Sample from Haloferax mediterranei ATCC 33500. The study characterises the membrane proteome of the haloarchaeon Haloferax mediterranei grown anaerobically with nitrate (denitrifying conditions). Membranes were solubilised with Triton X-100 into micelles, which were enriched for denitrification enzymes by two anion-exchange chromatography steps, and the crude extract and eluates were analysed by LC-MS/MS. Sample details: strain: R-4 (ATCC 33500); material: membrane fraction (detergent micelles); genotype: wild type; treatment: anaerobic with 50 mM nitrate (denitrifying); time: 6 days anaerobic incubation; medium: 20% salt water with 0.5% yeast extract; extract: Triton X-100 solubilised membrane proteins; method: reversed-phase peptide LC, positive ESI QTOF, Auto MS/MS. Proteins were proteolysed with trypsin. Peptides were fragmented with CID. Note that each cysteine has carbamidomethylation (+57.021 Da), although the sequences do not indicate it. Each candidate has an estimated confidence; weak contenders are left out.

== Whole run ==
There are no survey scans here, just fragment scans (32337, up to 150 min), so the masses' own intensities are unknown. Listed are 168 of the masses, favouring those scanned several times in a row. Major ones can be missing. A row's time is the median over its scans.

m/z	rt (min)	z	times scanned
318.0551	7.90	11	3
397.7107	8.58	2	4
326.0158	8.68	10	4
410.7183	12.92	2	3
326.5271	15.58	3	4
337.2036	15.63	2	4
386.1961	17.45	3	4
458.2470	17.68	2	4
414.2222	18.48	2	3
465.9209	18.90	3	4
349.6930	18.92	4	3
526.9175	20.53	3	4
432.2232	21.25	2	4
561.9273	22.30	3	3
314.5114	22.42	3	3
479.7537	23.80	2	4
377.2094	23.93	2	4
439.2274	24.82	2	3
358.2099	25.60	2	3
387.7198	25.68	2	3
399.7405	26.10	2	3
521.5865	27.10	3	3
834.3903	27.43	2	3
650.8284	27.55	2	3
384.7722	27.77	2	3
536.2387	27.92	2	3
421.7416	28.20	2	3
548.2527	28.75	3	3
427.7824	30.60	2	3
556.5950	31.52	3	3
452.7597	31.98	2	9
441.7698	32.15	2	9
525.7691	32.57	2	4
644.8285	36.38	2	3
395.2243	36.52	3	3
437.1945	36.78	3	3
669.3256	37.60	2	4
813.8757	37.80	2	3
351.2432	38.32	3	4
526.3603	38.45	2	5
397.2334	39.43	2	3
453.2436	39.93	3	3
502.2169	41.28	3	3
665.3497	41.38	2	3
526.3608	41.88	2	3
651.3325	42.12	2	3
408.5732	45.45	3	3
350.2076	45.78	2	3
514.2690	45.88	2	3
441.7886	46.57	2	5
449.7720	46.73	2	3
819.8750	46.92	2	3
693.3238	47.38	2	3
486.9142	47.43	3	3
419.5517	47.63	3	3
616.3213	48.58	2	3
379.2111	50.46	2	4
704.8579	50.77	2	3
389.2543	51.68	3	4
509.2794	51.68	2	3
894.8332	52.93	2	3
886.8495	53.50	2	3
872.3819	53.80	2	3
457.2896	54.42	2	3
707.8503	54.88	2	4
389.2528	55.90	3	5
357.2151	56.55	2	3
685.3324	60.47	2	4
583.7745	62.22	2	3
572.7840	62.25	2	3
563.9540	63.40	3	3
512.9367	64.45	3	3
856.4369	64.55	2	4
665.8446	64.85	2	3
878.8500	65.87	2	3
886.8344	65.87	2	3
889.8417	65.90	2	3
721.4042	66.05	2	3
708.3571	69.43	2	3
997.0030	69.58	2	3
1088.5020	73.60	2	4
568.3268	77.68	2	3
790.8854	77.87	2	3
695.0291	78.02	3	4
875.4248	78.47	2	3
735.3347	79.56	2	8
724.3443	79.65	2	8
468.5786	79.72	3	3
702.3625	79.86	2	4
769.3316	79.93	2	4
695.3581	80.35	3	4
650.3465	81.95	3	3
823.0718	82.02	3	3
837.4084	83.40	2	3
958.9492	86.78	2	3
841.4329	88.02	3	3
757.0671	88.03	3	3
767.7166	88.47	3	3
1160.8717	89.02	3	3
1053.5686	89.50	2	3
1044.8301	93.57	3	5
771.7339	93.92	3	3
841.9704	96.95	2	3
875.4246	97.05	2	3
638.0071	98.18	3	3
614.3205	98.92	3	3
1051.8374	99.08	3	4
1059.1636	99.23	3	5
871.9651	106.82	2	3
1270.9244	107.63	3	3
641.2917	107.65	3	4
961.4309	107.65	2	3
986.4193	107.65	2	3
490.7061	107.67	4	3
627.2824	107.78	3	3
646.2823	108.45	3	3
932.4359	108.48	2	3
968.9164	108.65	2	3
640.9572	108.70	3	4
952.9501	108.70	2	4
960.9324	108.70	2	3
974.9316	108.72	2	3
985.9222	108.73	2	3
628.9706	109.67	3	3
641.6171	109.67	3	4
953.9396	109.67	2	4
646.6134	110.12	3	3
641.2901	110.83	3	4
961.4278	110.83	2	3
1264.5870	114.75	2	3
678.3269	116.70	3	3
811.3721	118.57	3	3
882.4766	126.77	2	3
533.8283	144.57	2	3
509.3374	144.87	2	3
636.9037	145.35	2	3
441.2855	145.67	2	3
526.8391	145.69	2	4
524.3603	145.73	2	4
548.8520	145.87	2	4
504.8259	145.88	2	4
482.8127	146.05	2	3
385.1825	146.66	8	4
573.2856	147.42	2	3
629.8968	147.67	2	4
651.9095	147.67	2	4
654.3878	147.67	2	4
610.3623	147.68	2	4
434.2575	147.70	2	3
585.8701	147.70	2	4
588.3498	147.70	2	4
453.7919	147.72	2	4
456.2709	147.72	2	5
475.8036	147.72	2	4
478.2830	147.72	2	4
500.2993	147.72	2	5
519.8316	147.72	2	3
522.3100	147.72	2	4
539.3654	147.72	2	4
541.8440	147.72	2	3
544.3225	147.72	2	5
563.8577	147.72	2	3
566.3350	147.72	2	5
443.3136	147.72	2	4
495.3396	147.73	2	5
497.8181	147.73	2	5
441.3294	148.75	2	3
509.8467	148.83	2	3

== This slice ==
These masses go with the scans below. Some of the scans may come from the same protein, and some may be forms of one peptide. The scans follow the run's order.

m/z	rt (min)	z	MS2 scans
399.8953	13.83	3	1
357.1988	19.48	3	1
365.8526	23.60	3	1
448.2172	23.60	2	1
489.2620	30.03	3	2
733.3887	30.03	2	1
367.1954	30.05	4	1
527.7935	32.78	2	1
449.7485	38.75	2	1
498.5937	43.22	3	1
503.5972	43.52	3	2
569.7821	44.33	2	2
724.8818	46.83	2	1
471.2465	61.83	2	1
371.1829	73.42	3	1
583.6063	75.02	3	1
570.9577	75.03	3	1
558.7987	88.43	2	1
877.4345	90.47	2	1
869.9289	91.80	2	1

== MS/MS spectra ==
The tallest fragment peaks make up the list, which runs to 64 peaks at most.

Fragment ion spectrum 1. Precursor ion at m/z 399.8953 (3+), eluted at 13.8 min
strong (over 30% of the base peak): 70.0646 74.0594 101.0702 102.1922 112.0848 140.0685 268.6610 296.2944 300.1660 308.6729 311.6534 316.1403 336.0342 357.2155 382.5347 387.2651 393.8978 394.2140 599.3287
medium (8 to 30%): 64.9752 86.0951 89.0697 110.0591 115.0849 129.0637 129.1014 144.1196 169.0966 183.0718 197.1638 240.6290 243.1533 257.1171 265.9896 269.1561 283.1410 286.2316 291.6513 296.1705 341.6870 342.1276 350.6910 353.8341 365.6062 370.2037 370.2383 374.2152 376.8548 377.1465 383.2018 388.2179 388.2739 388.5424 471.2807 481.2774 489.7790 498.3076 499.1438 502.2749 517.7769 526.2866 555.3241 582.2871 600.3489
Proposed sequence: KGLAQTPQQAR (confident)
Protein: Small ribosomal subunit protein uS4 (rpsD, I3R8A8)
Ions assigned: immonium P (70.0646); immonium T (74.0594); immonium L/I (86.0951); immonium Q (101.0702); b2-NH3+ (169.0966); y5-NH3++ (291.6513); y5++ (300.1660); y6-H2O++ (341.6870); y6++ (350.6910); b4+ (370.2383); y3+ (374.2152); precursor-H2O+++ (393.8978); precursor-NH3+++ (394.2140); b5-NH3+ (481.2774); b5+ (498.3076); y4+ (502.2749); y10-H2O++ (526.2866); y5+ (599.3287)

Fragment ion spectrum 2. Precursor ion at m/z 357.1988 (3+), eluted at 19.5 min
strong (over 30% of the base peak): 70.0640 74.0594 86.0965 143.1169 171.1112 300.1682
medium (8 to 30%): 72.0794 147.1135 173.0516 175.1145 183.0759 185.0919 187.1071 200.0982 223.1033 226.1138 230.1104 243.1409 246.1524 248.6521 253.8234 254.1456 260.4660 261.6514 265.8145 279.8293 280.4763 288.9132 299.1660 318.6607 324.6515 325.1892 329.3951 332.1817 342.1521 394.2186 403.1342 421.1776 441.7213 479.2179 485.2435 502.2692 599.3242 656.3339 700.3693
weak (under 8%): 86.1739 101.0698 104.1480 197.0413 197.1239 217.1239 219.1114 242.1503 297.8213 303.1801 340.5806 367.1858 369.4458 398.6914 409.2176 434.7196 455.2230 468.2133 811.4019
Against scan 1, the neutral mass is about 128.09 Da lighter. The peaks in common include scan 1's y4+, y5+ and y5++. Moved by the same mass: scan 1's b4+ to 242.1503 (b3+ here).
Proposed sequence: GLAQTPQQAR (confident)
Protein: Small ribosomal subunit protein uS4 (rpsD, I3R8A8)
Ions assigned: immonium P (70.0640); immonium T (74.0594); immonium L/I (86.0965); immonium Q (101.0698); a2+ (143.1169); b2+ (171.1112); y1+ (175.1145); int QT (230.1104); b3+ (242.1503); y2+ (246.1524); y5++ (300.1682); y8-NH3++ (441.7213); int QTPQ (455.2230); y4-NH3+ (485.2435); y4+ (502.2692); y5+ (599.3242); y6+ (700.3693); y7-NH3+ (811.4019)

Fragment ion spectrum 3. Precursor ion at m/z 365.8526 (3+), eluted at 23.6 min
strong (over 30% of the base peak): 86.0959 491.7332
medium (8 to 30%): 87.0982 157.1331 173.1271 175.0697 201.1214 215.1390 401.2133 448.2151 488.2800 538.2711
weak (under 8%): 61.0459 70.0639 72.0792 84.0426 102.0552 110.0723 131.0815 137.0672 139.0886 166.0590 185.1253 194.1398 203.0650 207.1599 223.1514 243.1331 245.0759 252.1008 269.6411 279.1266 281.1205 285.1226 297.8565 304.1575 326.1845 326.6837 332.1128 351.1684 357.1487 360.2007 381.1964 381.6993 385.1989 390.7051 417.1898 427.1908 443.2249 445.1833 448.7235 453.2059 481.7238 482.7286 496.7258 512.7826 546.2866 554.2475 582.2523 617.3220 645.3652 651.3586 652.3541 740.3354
Proposed sequence: LSDELHPER (confident)
Protein: Small ribosomal subunit protein uS4 (rpsD, I3R8A8)
Ions assigned: immonium P (70.0639); immonium L/I (86.0959); immonium L/I 13C (87.0982); immonium E (102.0552); immonium H (110.0723); a2+ (173.1271); int SD-CO (175.0697); b2+ (201.1214); int SD (203.0650); int EL-CO (215.1390); int EL (243.1331); int DE (245.0759); y4++ (269.6411); y2+ (304.1575); y5++ (326.1845); y6-H2O++ (381.6993); y6++ (390.7051); y3+ (401.2133); b4-H2O+ (427.1908); y7++ (448.2151); y8-H2O++ (482.7286); y8++ (491.7332); y4+ (538.2711); y5+ (651.3586)

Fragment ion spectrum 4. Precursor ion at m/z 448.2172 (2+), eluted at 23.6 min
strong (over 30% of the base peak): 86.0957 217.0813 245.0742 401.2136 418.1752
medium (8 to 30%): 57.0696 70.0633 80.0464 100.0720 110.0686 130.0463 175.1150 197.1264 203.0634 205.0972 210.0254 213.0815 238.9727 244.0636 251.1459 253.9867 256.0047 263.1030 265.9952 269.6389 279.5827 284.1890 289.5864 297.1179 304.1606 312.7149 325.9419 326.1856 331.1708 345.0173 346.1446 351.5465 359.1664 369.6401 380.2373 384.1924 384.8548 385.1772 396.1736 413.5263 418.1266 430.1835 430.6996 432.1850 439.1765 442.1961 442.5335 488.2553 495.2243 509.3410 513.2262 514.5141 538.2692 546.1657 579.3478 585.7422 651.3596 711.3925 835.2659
Relative to scan 3, this peptide measures about 200.12 Da lighter. The peaks in common include scan 3's y2+, y3+, y4+, y4++, y5+ and y5++.
Proposed sequence: DELHPER (probable)
Protein: Small ribosomal subunit protein uS4 (rpsD, I3R8A8)
Ions assigned: immonium P (70.0633); immonium L/I (86.0957); immonium H (110.0686); a2+ (217.0813); b2+ (245.0742); y4++ (269.6389); y2+ (304.1606); y5++ (326.1856); y3-NH3+ (384.1924); y3+ (401.2136); b4+ (495.2243); y4+ (538.2692); y5+ (651.3596)

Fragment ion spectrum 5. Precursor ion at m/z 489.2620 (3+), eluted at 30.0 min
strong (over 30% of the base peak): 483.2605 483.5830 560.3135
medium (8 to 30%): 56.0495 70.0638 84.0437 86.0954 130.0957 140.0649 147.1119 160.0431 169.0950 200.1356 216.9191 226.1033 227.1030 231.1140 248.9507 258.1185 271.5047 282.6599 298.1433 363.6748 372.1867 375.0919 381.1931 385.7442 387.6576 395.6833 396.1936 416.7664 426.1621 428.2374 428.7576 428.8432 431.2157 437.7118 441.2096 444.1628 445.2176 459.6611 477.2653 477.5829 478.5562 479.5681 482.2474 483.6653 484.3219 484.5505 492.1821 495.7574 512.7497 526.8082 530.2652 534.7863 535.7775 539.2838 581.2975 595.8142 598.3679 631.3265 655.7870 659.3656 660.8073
Proposed sequence: QFISHGHVTVGGAR (probable)
Protein: Small ribosomal subunit protein uS4 (rpsD, I3R8A8)
Ions assigned: immonium Q-NH3 (84.0437); immonium L/I (86.0954); b3-NH3+ (372.1867); b7-NH3++ (395.6833); int HGHV (431.2157); b8-NH3++ (445.2176); precursor-H2O+++ (483.2605); precursor-NH3+++ (483.5830); y10++ (495.7574); y11-H2O++ (530.2652); y11++ (539.2838); y6+ (560.3135); y12++ (595.8142)

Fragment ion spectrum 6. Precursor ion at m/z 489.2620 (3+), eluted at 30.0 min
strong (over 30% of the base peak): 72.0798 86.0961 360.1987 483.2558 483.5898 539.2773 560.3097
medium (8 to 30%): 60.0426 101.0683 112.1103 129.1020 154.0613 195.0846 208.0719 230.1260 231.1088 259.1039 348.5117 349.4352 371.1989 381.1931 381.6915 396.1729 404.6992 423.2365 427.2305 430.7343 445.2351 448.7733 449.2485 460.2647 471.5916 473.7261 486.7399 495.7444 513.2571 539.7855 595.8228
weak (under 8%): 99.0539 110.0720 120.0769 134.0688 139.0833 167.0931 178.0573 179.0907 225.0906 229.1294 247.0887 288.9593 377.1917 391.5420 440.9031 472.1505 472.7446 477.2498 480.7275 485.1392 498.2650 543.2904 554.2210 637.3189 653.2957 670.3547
The same precursor as scan 5 and at about the same time. Shared peaks include that scan's y6+, y11++ and y12++.
Proposed sequence: QFISHGHVTVGGAR (probable)
Protein: Small ribosomal subunit protein uS4 (rpsD, I3R8A8)
Ions assigned: immonium S (60.0426); immonium V (72.0798); immonium L/I (86.0961); a1+ (101.0683); immonium H (110.0720); int HG-CO (167.0931); int HG (195.0846); y2-NH3+ (229.1294); b2-NH3+ (259.1039); y4+ (360.1987); b3-H2O+ (371.1989); y9++ (427.2305); precursor-H2O+++ (483.2558); precursor-NH3+++ (483.5898); b9-NH3++ (495.7444); y11++ (539.2773); y6-NH3+ (543.2904); y6+ (560.3097); y12++ (595.8228); b13-H2O++ (637.3189); b6-NH3+ (653.2957)

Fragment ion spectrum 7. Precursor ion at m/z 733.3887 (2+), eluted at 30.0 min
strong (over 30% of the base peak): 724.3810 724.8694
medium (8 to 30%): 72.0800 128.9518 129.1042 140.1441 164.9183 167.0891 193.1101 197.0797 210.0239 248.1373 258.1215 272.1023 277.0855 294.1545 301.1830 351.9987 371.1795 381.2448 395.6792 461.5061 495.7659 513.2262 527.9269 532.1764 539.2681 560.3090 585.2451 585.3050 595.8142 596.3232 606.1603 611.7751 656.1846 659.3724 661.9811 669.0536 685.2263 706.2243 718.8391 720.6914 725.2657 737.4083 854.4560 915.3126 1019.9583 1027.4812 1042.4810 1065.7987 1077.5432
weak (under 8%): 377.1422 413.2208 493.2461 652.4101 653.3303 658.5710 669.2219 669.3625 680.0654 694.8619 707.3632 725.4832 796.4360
The same neutral mass as scan 5, at another charge and at about the same time. The peaks in common include that scan's y6+, y10++ and y12++.
Proposed sequence: QFISHGHVTVGGAR (confident)
Protein: Small ribosomal subunit protein uS4 (rpsD, I3R8A8)
Ions assigned: immonium V (72.0800); a2+ (248.1373); b2-H2O+ (258.1215); int GHV (294.1545); b7-NH3++ (395.6792); y10++ (495.7659); y11++ (539.2681); y6+ (560.3090); y12++ (595.8142); y7+ (659.3724); y13++ (669.3625); precursor-H2O++ (724.3810); precursor-NH3++ (724.8694); y8+ (796.4360); y11+ (1077.5432)

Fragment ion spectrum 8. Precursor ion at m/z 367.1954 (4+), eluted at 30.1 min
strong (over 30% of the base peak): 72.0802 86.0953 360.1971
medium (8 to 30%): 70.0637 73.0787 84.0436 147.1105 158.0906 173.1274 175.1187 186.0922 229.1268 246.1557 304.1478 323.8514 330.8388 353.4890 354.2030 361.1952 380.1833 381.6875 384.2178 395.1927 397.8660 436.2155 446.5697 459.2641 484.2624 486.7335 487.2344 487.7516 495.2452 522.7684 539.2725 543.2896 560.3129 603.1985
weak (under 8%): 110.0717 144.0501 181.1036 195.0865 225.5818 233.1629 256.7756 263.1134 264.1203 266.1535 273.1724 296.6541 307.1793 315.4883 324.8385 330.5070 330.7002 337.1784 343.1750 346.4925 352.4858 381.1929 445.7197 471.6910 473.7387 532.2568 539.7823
Same neutral mass as scan 6, in a different charge state and at about the same time. The peaks in common include that scan's y4+, y6+ and y11++.
Proposed sequence: QFISHGHVTVGGAR (confident)
Protein: Small ribosomal subunit protein uS4 (rpsD, I3R8A8)
Ions assigned: immonium V (72.0802); immonium Q-NH3 (84.0436); immonium L/I (86.0953); immonium H (110.0717); y1-NH3+ (158.0906); y1+ (175.1187); int HG (195.0865); y2-NH3+ (229.1268); y2+ (246.1557); y8+++ (266.1535); y4-NH3+ (343.1750); y4+ (360.1971); b7-H2O++ (395.1927); y13+++ (446.5697); y5+ (459.2641); b9-H2O++ (495.2452); y11++ (539.2725); y6-NH3+ (543.2896); y6+ (560.3129)

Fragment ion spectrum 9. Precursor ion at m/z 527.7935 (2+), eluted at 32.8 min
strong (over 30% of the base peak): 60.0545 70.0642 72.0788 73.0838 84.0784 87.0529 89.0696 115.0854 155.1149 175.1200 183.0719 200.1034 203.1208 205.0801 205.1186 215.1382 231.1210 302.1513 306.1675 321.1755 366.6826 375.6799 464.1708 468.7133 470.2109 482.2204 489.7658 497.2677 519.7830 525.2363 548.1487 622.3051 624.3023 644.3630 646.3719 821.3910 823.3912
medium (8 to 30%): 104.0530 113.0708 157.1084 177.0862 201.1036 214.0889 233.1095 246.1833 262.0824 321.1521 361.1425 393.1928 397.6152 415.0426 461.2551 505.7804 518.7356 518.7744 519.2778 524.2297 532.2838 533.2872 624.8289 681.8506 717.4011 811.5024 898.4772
Proposed sequence: RFQTIAYR (probable)
Protein: Small ribosomal subunit protein uS4 (rpsD, I3R8A8)
Ions assigned: y1-H2O+ (157.1084); y1+ (175.1200); precursor-NH3++ (519.2778); b4+ (533.2872); b5+ (646.3719); b6+ (717.4011); y7+ (898.4772)

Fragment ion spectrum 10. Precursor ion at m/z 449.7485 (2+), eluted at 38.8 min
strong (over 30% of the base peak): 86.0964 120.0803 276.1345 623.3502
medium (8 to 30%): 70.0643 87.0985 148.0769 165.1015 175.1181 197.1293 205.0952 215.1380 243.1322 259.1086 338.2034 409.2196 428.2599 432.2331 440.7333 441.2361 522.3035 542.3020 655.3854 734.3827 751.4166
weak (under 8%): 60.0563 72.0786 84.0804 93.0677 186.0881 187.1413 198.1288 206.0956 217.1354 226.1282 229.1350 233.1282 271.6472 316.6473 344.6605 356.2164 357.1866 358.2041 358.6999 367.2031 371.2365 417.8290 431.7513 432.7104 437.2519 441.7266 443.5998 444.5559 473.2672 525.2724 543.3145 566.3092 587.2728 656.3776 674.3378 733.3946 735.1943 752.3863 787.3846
Proposed sequence: FQTIAYR (probable)
Protein: Small ribosomal subunit protein uS4 (rpsD, I3R8A8)
Ions assigned: immonium L/I (86.0964); immonium F (120.0803); y1+ (175.1181); int TI-H2O (197.1293); int TI (215.1380); b2-NH3+ (259.1086); b2+ (276.1345); y6-H2O++ (367.2031); y3+ (409.2196); precursor-H2O++ (440.7333); y4+ (522.3035); y5+ (623.3502); y6-H2O+ (733.3946); y6-NH3+ (734.3827); y6+ (751.4166)
Probably co-isolated: ELLNGPVR [z=2] - b2+ (243.1322); b3+ (356.2164); y4+ (428.2599); y5+ (542.3020); y6+ (655.3854)

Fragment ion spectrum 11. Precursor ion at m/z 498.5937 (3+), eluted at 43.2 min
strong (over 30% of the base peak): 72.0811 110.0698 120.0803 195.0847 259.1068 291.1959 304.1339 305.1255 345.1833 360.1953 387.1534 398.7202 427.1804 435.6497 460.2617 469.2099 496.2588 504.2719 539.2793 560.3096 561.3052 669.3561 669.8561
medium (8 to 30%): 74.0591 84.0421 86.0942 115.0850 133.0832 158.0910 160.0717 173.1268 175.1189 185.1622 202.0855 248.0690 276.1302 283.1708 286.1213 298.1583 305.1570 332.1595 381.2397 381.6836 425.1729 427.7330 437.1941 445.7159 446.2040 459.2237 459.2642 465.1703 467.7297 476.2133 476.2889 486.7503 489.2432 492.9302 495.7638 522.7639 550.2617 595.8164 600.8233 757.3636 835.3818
Compared with scan 5, this peptide measures about 28.00 Da heavier. Shared peaks include that scan's y6+, y10++, y11++ and y12++.
Proposed sequence: (+27.99)-QFISHGHVTVGGAR (probable)
Protein: Small ribosomal subunit protein uS4 (rpsD, I3R8A8)
Ions assigned: immonium V (72.0811); immonium T (74.0591); immonium L/I (86.0942); immonium H (110.0698); immonium F (120.0803); y1-NH3+ (158.0910); y1+ (175.1189); a2+ (276.1302); b2-H2O+ (286.1213); b2+ (304.1339); y4+ (360.1953); y8++ (398.7202); b8-NH3++ (459.2237); y5+ (459.2642); b8++ (467.7297); y10-H2O++ (486.7503); y10++ (495.7638); y11++ (539.2793); y6+ (560.3096); y12++ (595.8164); y13++ (669.3561); y13++ 13C (669.8561); b7+ (835.3818)

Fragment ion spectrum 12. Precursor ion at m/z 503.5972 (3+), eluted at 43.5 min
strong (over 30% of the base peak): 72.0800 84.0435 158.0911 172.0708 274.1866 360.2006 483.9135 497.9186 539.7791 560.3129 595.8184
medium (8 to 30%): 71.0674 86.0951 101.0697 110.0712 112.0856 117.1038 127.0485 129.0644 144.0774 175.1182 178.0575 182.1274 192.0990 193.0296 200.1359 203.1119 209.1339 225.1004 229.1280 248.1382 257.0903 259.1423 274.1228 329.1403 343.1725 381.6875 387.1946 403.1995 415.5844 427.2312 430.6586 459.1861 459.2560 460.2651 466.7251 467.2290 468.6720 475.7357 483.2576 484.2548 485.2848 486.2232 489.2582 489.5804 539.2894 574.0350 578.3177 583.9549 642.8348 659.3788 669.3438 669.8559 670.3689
Against scan 6, the neutral mass is about 43.01 Da heavier. Shared peaks include that scan's y4+, y6+, y9++ and y12++.
Proposed sequence: (+43.01)-QFISHGHVTVGGAR (probable)
Protein: Small ribosomal subunit protein uS4 (rpsD, I3R8A8)
Ions assigned: immonium V (72.0800); immonium Q-NH3 (84.0435); immonium L/I (86.0951); immonium Q (101.0697); immonium H (110.0712); immonium R-NH3 (112.0856); a1+ (144.0774); y1-NH3+ (158.0911); b1+ (172.0708); y1+ (175.1182); y2-NH3+ (229.1280); y4-NH3+ (343.1725); y4+ (360.2006); y9++ (427.2312); b8-NH3++ (466.7251); precursor-NH3+++ (497.9186); y6+ (560.3129); y12++ (595.8184); y7+ (659.3788)

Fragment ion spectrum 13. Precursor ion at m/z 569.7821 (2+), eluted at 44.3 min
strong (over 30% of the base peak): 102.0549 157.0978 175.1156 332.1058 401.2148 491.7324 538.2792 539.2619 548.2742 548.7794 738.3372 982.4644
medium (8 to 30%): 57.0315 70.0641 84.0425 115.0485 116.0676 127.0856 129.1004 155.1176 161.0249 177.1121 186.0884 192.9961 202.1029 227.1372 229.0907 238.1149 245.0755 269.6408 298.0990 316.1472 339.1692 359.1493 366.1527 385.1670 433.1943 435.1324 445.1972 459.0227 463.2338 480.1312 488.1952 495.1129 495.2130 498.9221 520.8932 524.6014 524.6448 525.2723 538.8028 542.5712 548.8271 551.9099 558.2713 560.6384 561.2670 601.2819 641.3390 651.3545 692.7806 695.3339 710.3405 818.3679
Against scan 3, this peptide measures about 43.01 Da heavier. The peaks in common include scan 3's y3+, y4+, y4++, y5+ and y8++.
Proposed sequence: (+43.01)-LSDELHPER (probable)
Protein: Small ribosomal subunit protein uS4 (rpsD, I3R8A8)
Ions assigned: immonium P (70.0641); immonium E (102.0549); a1+ (129.1004); b1+ (157.0978); y1+ (175.1156); y4++ (269.6408); int SDE (332.1058); b3+ (359.1493); y3+ (401.2148); b4+ (488.1952); y8++ (491.7324); y4+ (538.2792); precursor-NH3++ (561.2670); b5+ (601.2819); y5+ (651.3545); b6+ (738.3372); y8+ (982.4644)

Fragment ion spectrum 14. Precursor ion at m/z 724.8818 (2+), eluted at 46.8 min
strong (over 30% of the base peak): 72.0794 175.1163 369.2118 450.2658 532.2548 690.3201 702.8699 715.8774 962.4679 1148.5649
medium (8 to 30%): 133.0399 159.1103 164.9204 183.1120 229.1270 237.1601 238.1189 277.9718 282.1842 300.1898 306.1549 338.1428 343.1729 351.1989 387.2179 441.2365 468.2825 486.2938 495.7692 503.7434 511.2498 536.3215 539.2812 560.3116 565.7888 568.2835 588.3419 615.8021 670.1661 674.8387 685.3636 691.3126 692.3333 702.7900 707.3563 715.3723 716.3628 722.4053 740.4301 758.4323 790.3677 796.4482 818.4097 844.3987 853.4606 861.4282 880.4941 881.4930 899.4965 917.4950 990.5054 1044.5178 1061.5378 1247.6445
Relative to scan 8, this peptide measures about 17.00 Da lighter. Shared peaks include that scan's y1+, y6+ and y11++.
Proposed sequence: (-17.03)-QFISHGHVTVGGAR (probable)
Protein: Small ribosomal subunit protein uS4 (rpsD, I3R8A8)
Ions assigned: immonium V (72.0794); y1+ (175.1163); y2-NH3+ (229.1270); int VTV (300.1898); y4-NH3+ (343.1729); y10++ (495.7692); y11++ (539.2812); y6+ (560.3116); precursor-H2O++ (715.8774); precursor-NH3++ (716.3628); b7+ (790.3677); y8+ (796.4482); y9+ (853.4606); y10+ (990.5054)

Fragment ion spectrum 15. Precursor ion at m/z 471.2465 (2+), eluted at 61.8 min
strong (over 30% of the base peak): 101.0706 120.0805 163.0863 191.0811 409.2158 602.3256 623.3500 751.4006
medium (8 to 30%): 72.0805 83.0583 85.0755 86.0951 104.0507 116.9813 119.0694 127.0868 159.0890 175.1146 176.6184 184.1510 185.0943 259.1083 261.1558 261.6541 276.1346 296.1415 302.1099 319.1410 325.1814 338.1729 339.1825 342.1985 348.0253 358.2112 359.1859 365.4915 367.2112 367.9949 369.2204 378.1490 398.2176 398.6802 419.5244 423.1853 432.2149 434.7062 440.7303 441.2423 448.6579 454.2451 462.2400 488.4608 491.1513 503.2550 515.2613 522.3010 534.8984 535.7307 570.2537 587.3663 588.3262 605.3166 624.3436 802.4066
Compared with scan 10, the neutral mass is about 43.00 Da heavier. Shared peaks include that scan's y3+, y4+, y5+ and y6+.
Proposed sequence: (+43.01)-FQTIAYR (probable)
Protein: Small ribosomal subunit protein uS4 (rpsD, I3R8A8)
Ions assigned: immonium L/I (86.0951); immonium Q (101.0706); immonium F (120.0805); a1+ (163.0863); b1+ (191.0811); y4++ (261.6541); b2-NH3+ (302.1099); b2+ (319.1410); y3+ (409.2158); precursor-H2O++ (462.2400); b4-H2O+ (515.2613); y4+ (522.3010); y5+ (623.3500); y6+ (751.4006)

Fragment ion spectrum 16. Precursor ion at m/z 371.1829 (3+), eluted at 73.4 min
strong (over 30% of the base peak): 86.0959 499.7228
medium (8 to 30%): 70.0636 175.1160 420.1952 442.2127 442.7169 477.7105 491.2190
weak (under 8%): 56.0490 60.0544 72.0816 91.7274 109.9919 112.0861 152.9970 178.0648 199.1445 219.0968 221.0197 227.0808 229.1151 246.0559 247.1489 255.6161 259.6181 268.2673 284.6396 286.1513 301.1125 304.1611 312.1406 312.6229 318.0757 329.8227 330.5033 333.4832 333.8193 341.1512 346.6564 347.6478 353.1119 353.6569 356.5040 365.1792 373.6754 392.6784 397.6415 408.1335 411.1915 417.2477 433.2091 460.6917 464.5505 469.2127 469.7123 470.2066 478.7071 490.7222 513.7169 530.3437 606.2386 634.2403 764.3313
Proposed sequence: LDVTDILER with a calcium ion in place of two protons (+37.947 Da); the site is not settled (probable)
Protein: Small ribosomal subunit protein uS4 (rpsD, I3R8A8)
Ions assigned: immonium V (72.0816); immonium L/I (86.0959); immonium R-NH3 (112.0861); y1+ (175.1160); b2+ (229.1151); y2-H2O+ (286.1513); y2+ (304.1611); precursor-H2O+++ (365.1792); y6++ (392.6784); y3+ (417.2477); y7-H2O++ (433.2091); y7++ (442.2127); y8-H2O++ (490.7222); y8-NH3++ (491.2190); y8++ (499.7228)

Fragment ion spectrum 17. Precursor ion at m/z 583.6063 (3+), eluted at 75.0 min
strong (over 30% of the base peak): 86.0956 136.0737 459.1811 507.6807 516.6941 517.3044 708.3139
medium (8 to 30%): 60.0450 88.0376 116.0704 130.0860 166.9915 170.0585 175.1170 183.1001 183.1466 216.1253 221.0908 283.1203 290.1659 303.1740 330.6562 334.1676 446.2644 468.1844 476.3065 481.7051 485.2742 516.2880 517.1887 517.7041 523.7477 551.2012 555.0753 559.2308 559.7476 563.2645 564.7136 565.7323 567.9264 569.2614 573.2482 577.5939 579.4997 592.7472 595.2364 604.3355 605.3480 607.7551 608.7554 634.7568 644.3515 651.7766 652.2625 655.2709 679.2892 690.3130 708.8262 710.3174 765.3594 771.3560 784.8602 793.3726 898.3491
Proposed sequence: YGILSTEDDISQTLR + a calcium ion in place of two protons (+37.947 Da) (site open) (probable)
Protein: Small ribosomal subunit protein uS4 (rpsD, I3R8A8)
Ions assigned: immonium S (60.0450); immonium L/I (86.0956); immonium D (88.0376); immonium Y (136.0737); y1+ (175.1170); b2+ (221.0908); b3+ (334.1676); y4+ (517.3044); precursor-H2O+++ (577.5939); y5+ (604.3355); y11++ (651.7766); y12++ (708.3139); y14-NH3++ (784.8602); y14++ (793.3726)

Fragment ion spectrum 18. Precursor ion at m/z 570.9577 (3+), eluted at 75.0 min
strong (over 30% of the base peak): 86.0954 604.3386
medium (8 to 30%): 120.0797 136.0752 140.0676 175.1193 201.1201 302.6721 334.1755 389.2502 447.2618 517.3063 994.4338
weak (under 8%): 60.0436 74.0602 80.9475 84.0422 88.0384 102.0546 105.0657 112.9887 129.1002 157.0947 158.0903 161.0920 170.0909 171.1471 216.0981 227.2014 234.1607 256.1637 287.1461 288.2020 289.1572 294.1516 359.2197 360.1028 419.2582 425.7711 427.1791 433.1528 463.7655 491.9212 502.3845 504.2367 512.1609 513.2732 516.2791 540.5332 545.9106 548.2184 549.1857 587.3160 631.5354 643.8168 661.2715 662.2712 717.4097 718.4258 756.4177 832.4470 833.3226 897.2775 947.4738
Relative to scan 17, this peptide measures about 37.95 Da lighter. The peaks in common include that scan's b3+, y1+, y4+ and y5+.
Proposed sequence: YGILSTEDDISQTLR (confident)
Protein: Small ribosomal subunit protein uS4 (rpsD, I3R8A8)
Ions assigned: immonium S (60.0436); immonium T (74.0602); immonium L/I (86.0954); immonium D (88.0384); immonium E (102.0546); immonium Y (136.0752); y1-NH3+ (158.0903); y1+ (175.1193); int SQ (216.0981); y2+ (288.2020); y5++ (302.6721); b3+ (334.1755); y6++ (359.2197); int EDD (360.1028); y3+ (389.2502); int STED (433.1528); b4+ (447.2618); b5-H2O+ (516.2791); y4+ (517.3063); y5-NH3+ (587.3160); y5+ (604.3386); y7+ (832.4470); y8+ (947.4738); b9+ (994.4338)

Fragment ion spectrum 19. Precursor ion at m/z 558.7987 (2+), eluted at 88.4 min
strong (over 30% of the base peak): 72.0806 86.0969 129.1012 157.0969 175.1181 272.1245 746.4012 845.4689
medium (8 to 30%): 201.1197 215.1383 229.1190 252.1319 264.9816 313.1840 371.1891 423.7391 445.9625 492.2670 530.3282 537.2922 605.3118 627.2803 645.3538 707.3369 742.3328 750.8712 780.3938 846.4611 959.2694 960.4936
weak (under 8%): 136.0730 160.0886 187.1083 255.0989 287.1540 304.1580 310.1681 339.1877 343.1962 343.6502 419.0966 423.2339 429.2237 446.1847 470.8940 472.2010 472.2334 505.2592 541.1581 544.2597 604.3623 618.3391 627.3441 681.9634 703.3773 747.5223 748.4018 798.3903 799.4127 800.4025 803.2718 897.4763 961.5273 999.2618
Proposed sequence: (+43.01)-LDVTDILER (probable)
Protein: Small ribosomal subunit protein uS4 (rpsD, I3R8A8)
Ions assigned: immonium V (72.0806); immonium L/I (86.0969); a1+ (129.1012); b1+ (157.0969); y1+ (175.1181); int DI (229.1190); b2+ (272.1245); y2+ (304.1580); a3+ (343.1962); b3+ (371.1891); y7++ (423.2339); b4+ (472.2334); y4+ (530.3282); y5-H2O+ (627.3441); y5+ (645.3538); y6+ (746.4012); y7+ (845.4689); y8+ (960.4936)

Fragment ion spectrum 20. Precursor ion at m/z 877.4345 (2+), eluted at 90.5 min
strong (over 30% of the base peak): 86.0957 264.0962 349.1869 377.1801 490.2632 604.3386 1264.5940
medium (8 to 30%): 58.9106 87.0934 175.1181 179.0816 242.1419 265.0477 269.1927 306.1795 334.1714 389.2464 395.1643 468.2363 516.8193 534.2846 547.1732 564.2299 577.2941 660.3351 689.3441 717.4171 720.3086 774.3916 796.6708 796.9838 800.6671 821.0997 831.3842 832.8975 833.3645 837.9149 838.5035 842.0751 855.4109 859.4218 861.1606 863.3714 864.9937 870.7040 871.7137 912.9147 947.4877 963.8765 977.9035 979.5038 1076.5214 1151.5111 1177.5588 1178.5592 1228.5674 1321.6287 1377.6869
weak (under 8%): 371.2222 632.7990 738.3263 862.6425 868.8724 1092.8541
Against scan 18, this peptide measures about 43.00 Da heavier. The peaks in common include scan 18's y1+, y3+, y5+ and y8+. Shifted by that mass: that scan's b3+ to 377.1801, b4+ to 490.2632.
Proposed sequence: (+43.01)-YGILSTEDDISQTLR (probable)
Protein: Small ribosomal subunit protein uS4 (rpsD, I3R8A8)
Ions assigned: immonium L/I (86.0957); y1+ (175.1181); a1+ (179.0816); b2+ (264.0962); a3+ (349.1869); b3+ (377.1801); y3+ (389.2464); b4+ (490.2632); b5+ (577.2941); y5+ (604.3386); y11++ (632.7990); b6-H2O+ (660.3351); y12++ (689.3441); y6+ (717.4171); y14++ (774.3916); y8+ (947.4877); y9+ (1076.5214); y10+ (1177.5588); y11+ (1264.5940); y12+ (1377.6869)

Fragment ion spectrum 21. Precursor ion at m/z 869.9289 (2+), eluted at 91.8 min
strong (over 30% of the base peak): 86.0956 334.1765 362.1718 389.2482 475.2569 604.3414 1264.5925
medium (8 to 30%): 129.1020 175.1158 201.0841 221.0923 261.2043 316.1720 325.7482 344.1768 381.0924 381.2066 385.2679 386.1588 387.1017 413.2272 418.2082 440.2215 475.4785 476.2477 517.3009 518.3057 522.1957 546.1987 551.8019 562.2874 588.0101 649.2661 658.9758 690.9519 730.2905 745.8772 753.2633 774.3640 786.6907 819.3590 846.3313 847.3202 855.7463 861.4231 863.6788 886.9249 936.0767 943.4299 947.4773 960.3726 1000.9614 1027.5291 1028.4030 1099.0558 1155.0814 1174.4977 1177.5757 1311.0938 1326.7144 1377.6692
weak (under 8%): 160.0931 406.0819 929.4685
Compared with scan 18, the neutral mass is about 27.99 Da heavier. Shared peaks include scan 18's y1+, y3+, y4+, y5+ and y8+. Shifted by that mass: scan 18's b3+ to 362.1718, b4+ to 475.2569.
Proposed sequence: (+27.99)-YGILSTEDDISQTLR (likely)
Protein: Small ribosomal subunit protein uS4 (rpsD, I3R8A8), if the peptide is right
Ions assigned: immonium L/I (86.0956); y1+ (175.1158); a2+ (221.0923); a3+ (334.1765); b3+ (362.1718); y3+ (389.2482); b4+ (475.2569); y4+ (517.3009); b5+ (562.2874); y5+ (604.3414); y13++ (745.8772); b7-H2O+ (774.3640); precursor-NH3++ (861.4231); y8-H2O+ (929.4685); y8+ (947.4773); y10+ (1177.5757); y11+ (1264.5925); y12+ (1377.6692)

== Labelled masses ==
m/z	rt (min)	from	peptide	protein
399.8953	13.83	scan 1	KGLAQTPQQAR	rpsD
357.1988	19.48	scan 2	GLAQTPQQAR	rpsD
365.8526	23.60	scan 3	LSDELHPER	rpsD
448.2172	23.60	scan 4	DELHPER	rpsD
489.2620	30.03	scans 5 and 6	QFISHGHVTVGGAR	rpsD
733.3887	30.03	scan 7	QFISHGHVTVGGAR	rpsD
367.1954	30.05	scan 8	QFISHGHVTVGGAR	rpsD
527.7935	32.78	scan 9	RFQTIAYR	rpsD
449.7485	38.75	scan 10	FQTIAYR	rpsD
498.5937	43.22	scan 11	(+27.99)-QFISHGHVTVGGAR	rpsD
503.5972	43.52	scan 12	(+43.01)-QFISHGHVTVGGAR	rpsD
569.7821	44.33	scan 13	(+43.01)-LSDELHPER	rpsD
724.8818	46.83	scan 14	(-17.03)-QFISHGHVTVGGAR	rpsD
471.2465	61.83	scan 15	(+43.01)-FQTIAYR	rpsD
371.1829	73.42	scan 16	LDVTDILER with a calcium ion in place of two protons (+37.947 Da); the site is not settled	rpsD
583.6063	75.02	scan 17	YGILSTEDDISQTLR with a calcium ion in place of two protons (+37.947 Da); the site is not settled	rpsD
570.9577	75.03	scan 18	YGILSTEDDISQTLR	rpsD
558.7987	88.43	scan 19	(+43.01)-LDVTDILER	rpsD
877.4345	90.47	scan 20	(+43.01)-YGILSTEDDISQTLR	rpsD
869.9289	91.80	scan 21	(+27.99)-YGILSTEDDISQTLR (uncertain)	rpsD, if the peptide is right

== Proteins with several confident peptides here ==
- Scans 1, 2, 3, 4, 5, 6, 7, 8, 9, 10, 11, 12, 13, 14, 15, 16, 17, 18, 19 and 20: 9 peptides of Small ribosomal subunit protein uS4 (rpsD, I3R8A8). These scans cover residues 82-138 and 162-170 of its 175 residues. Scan 21 may belong here too.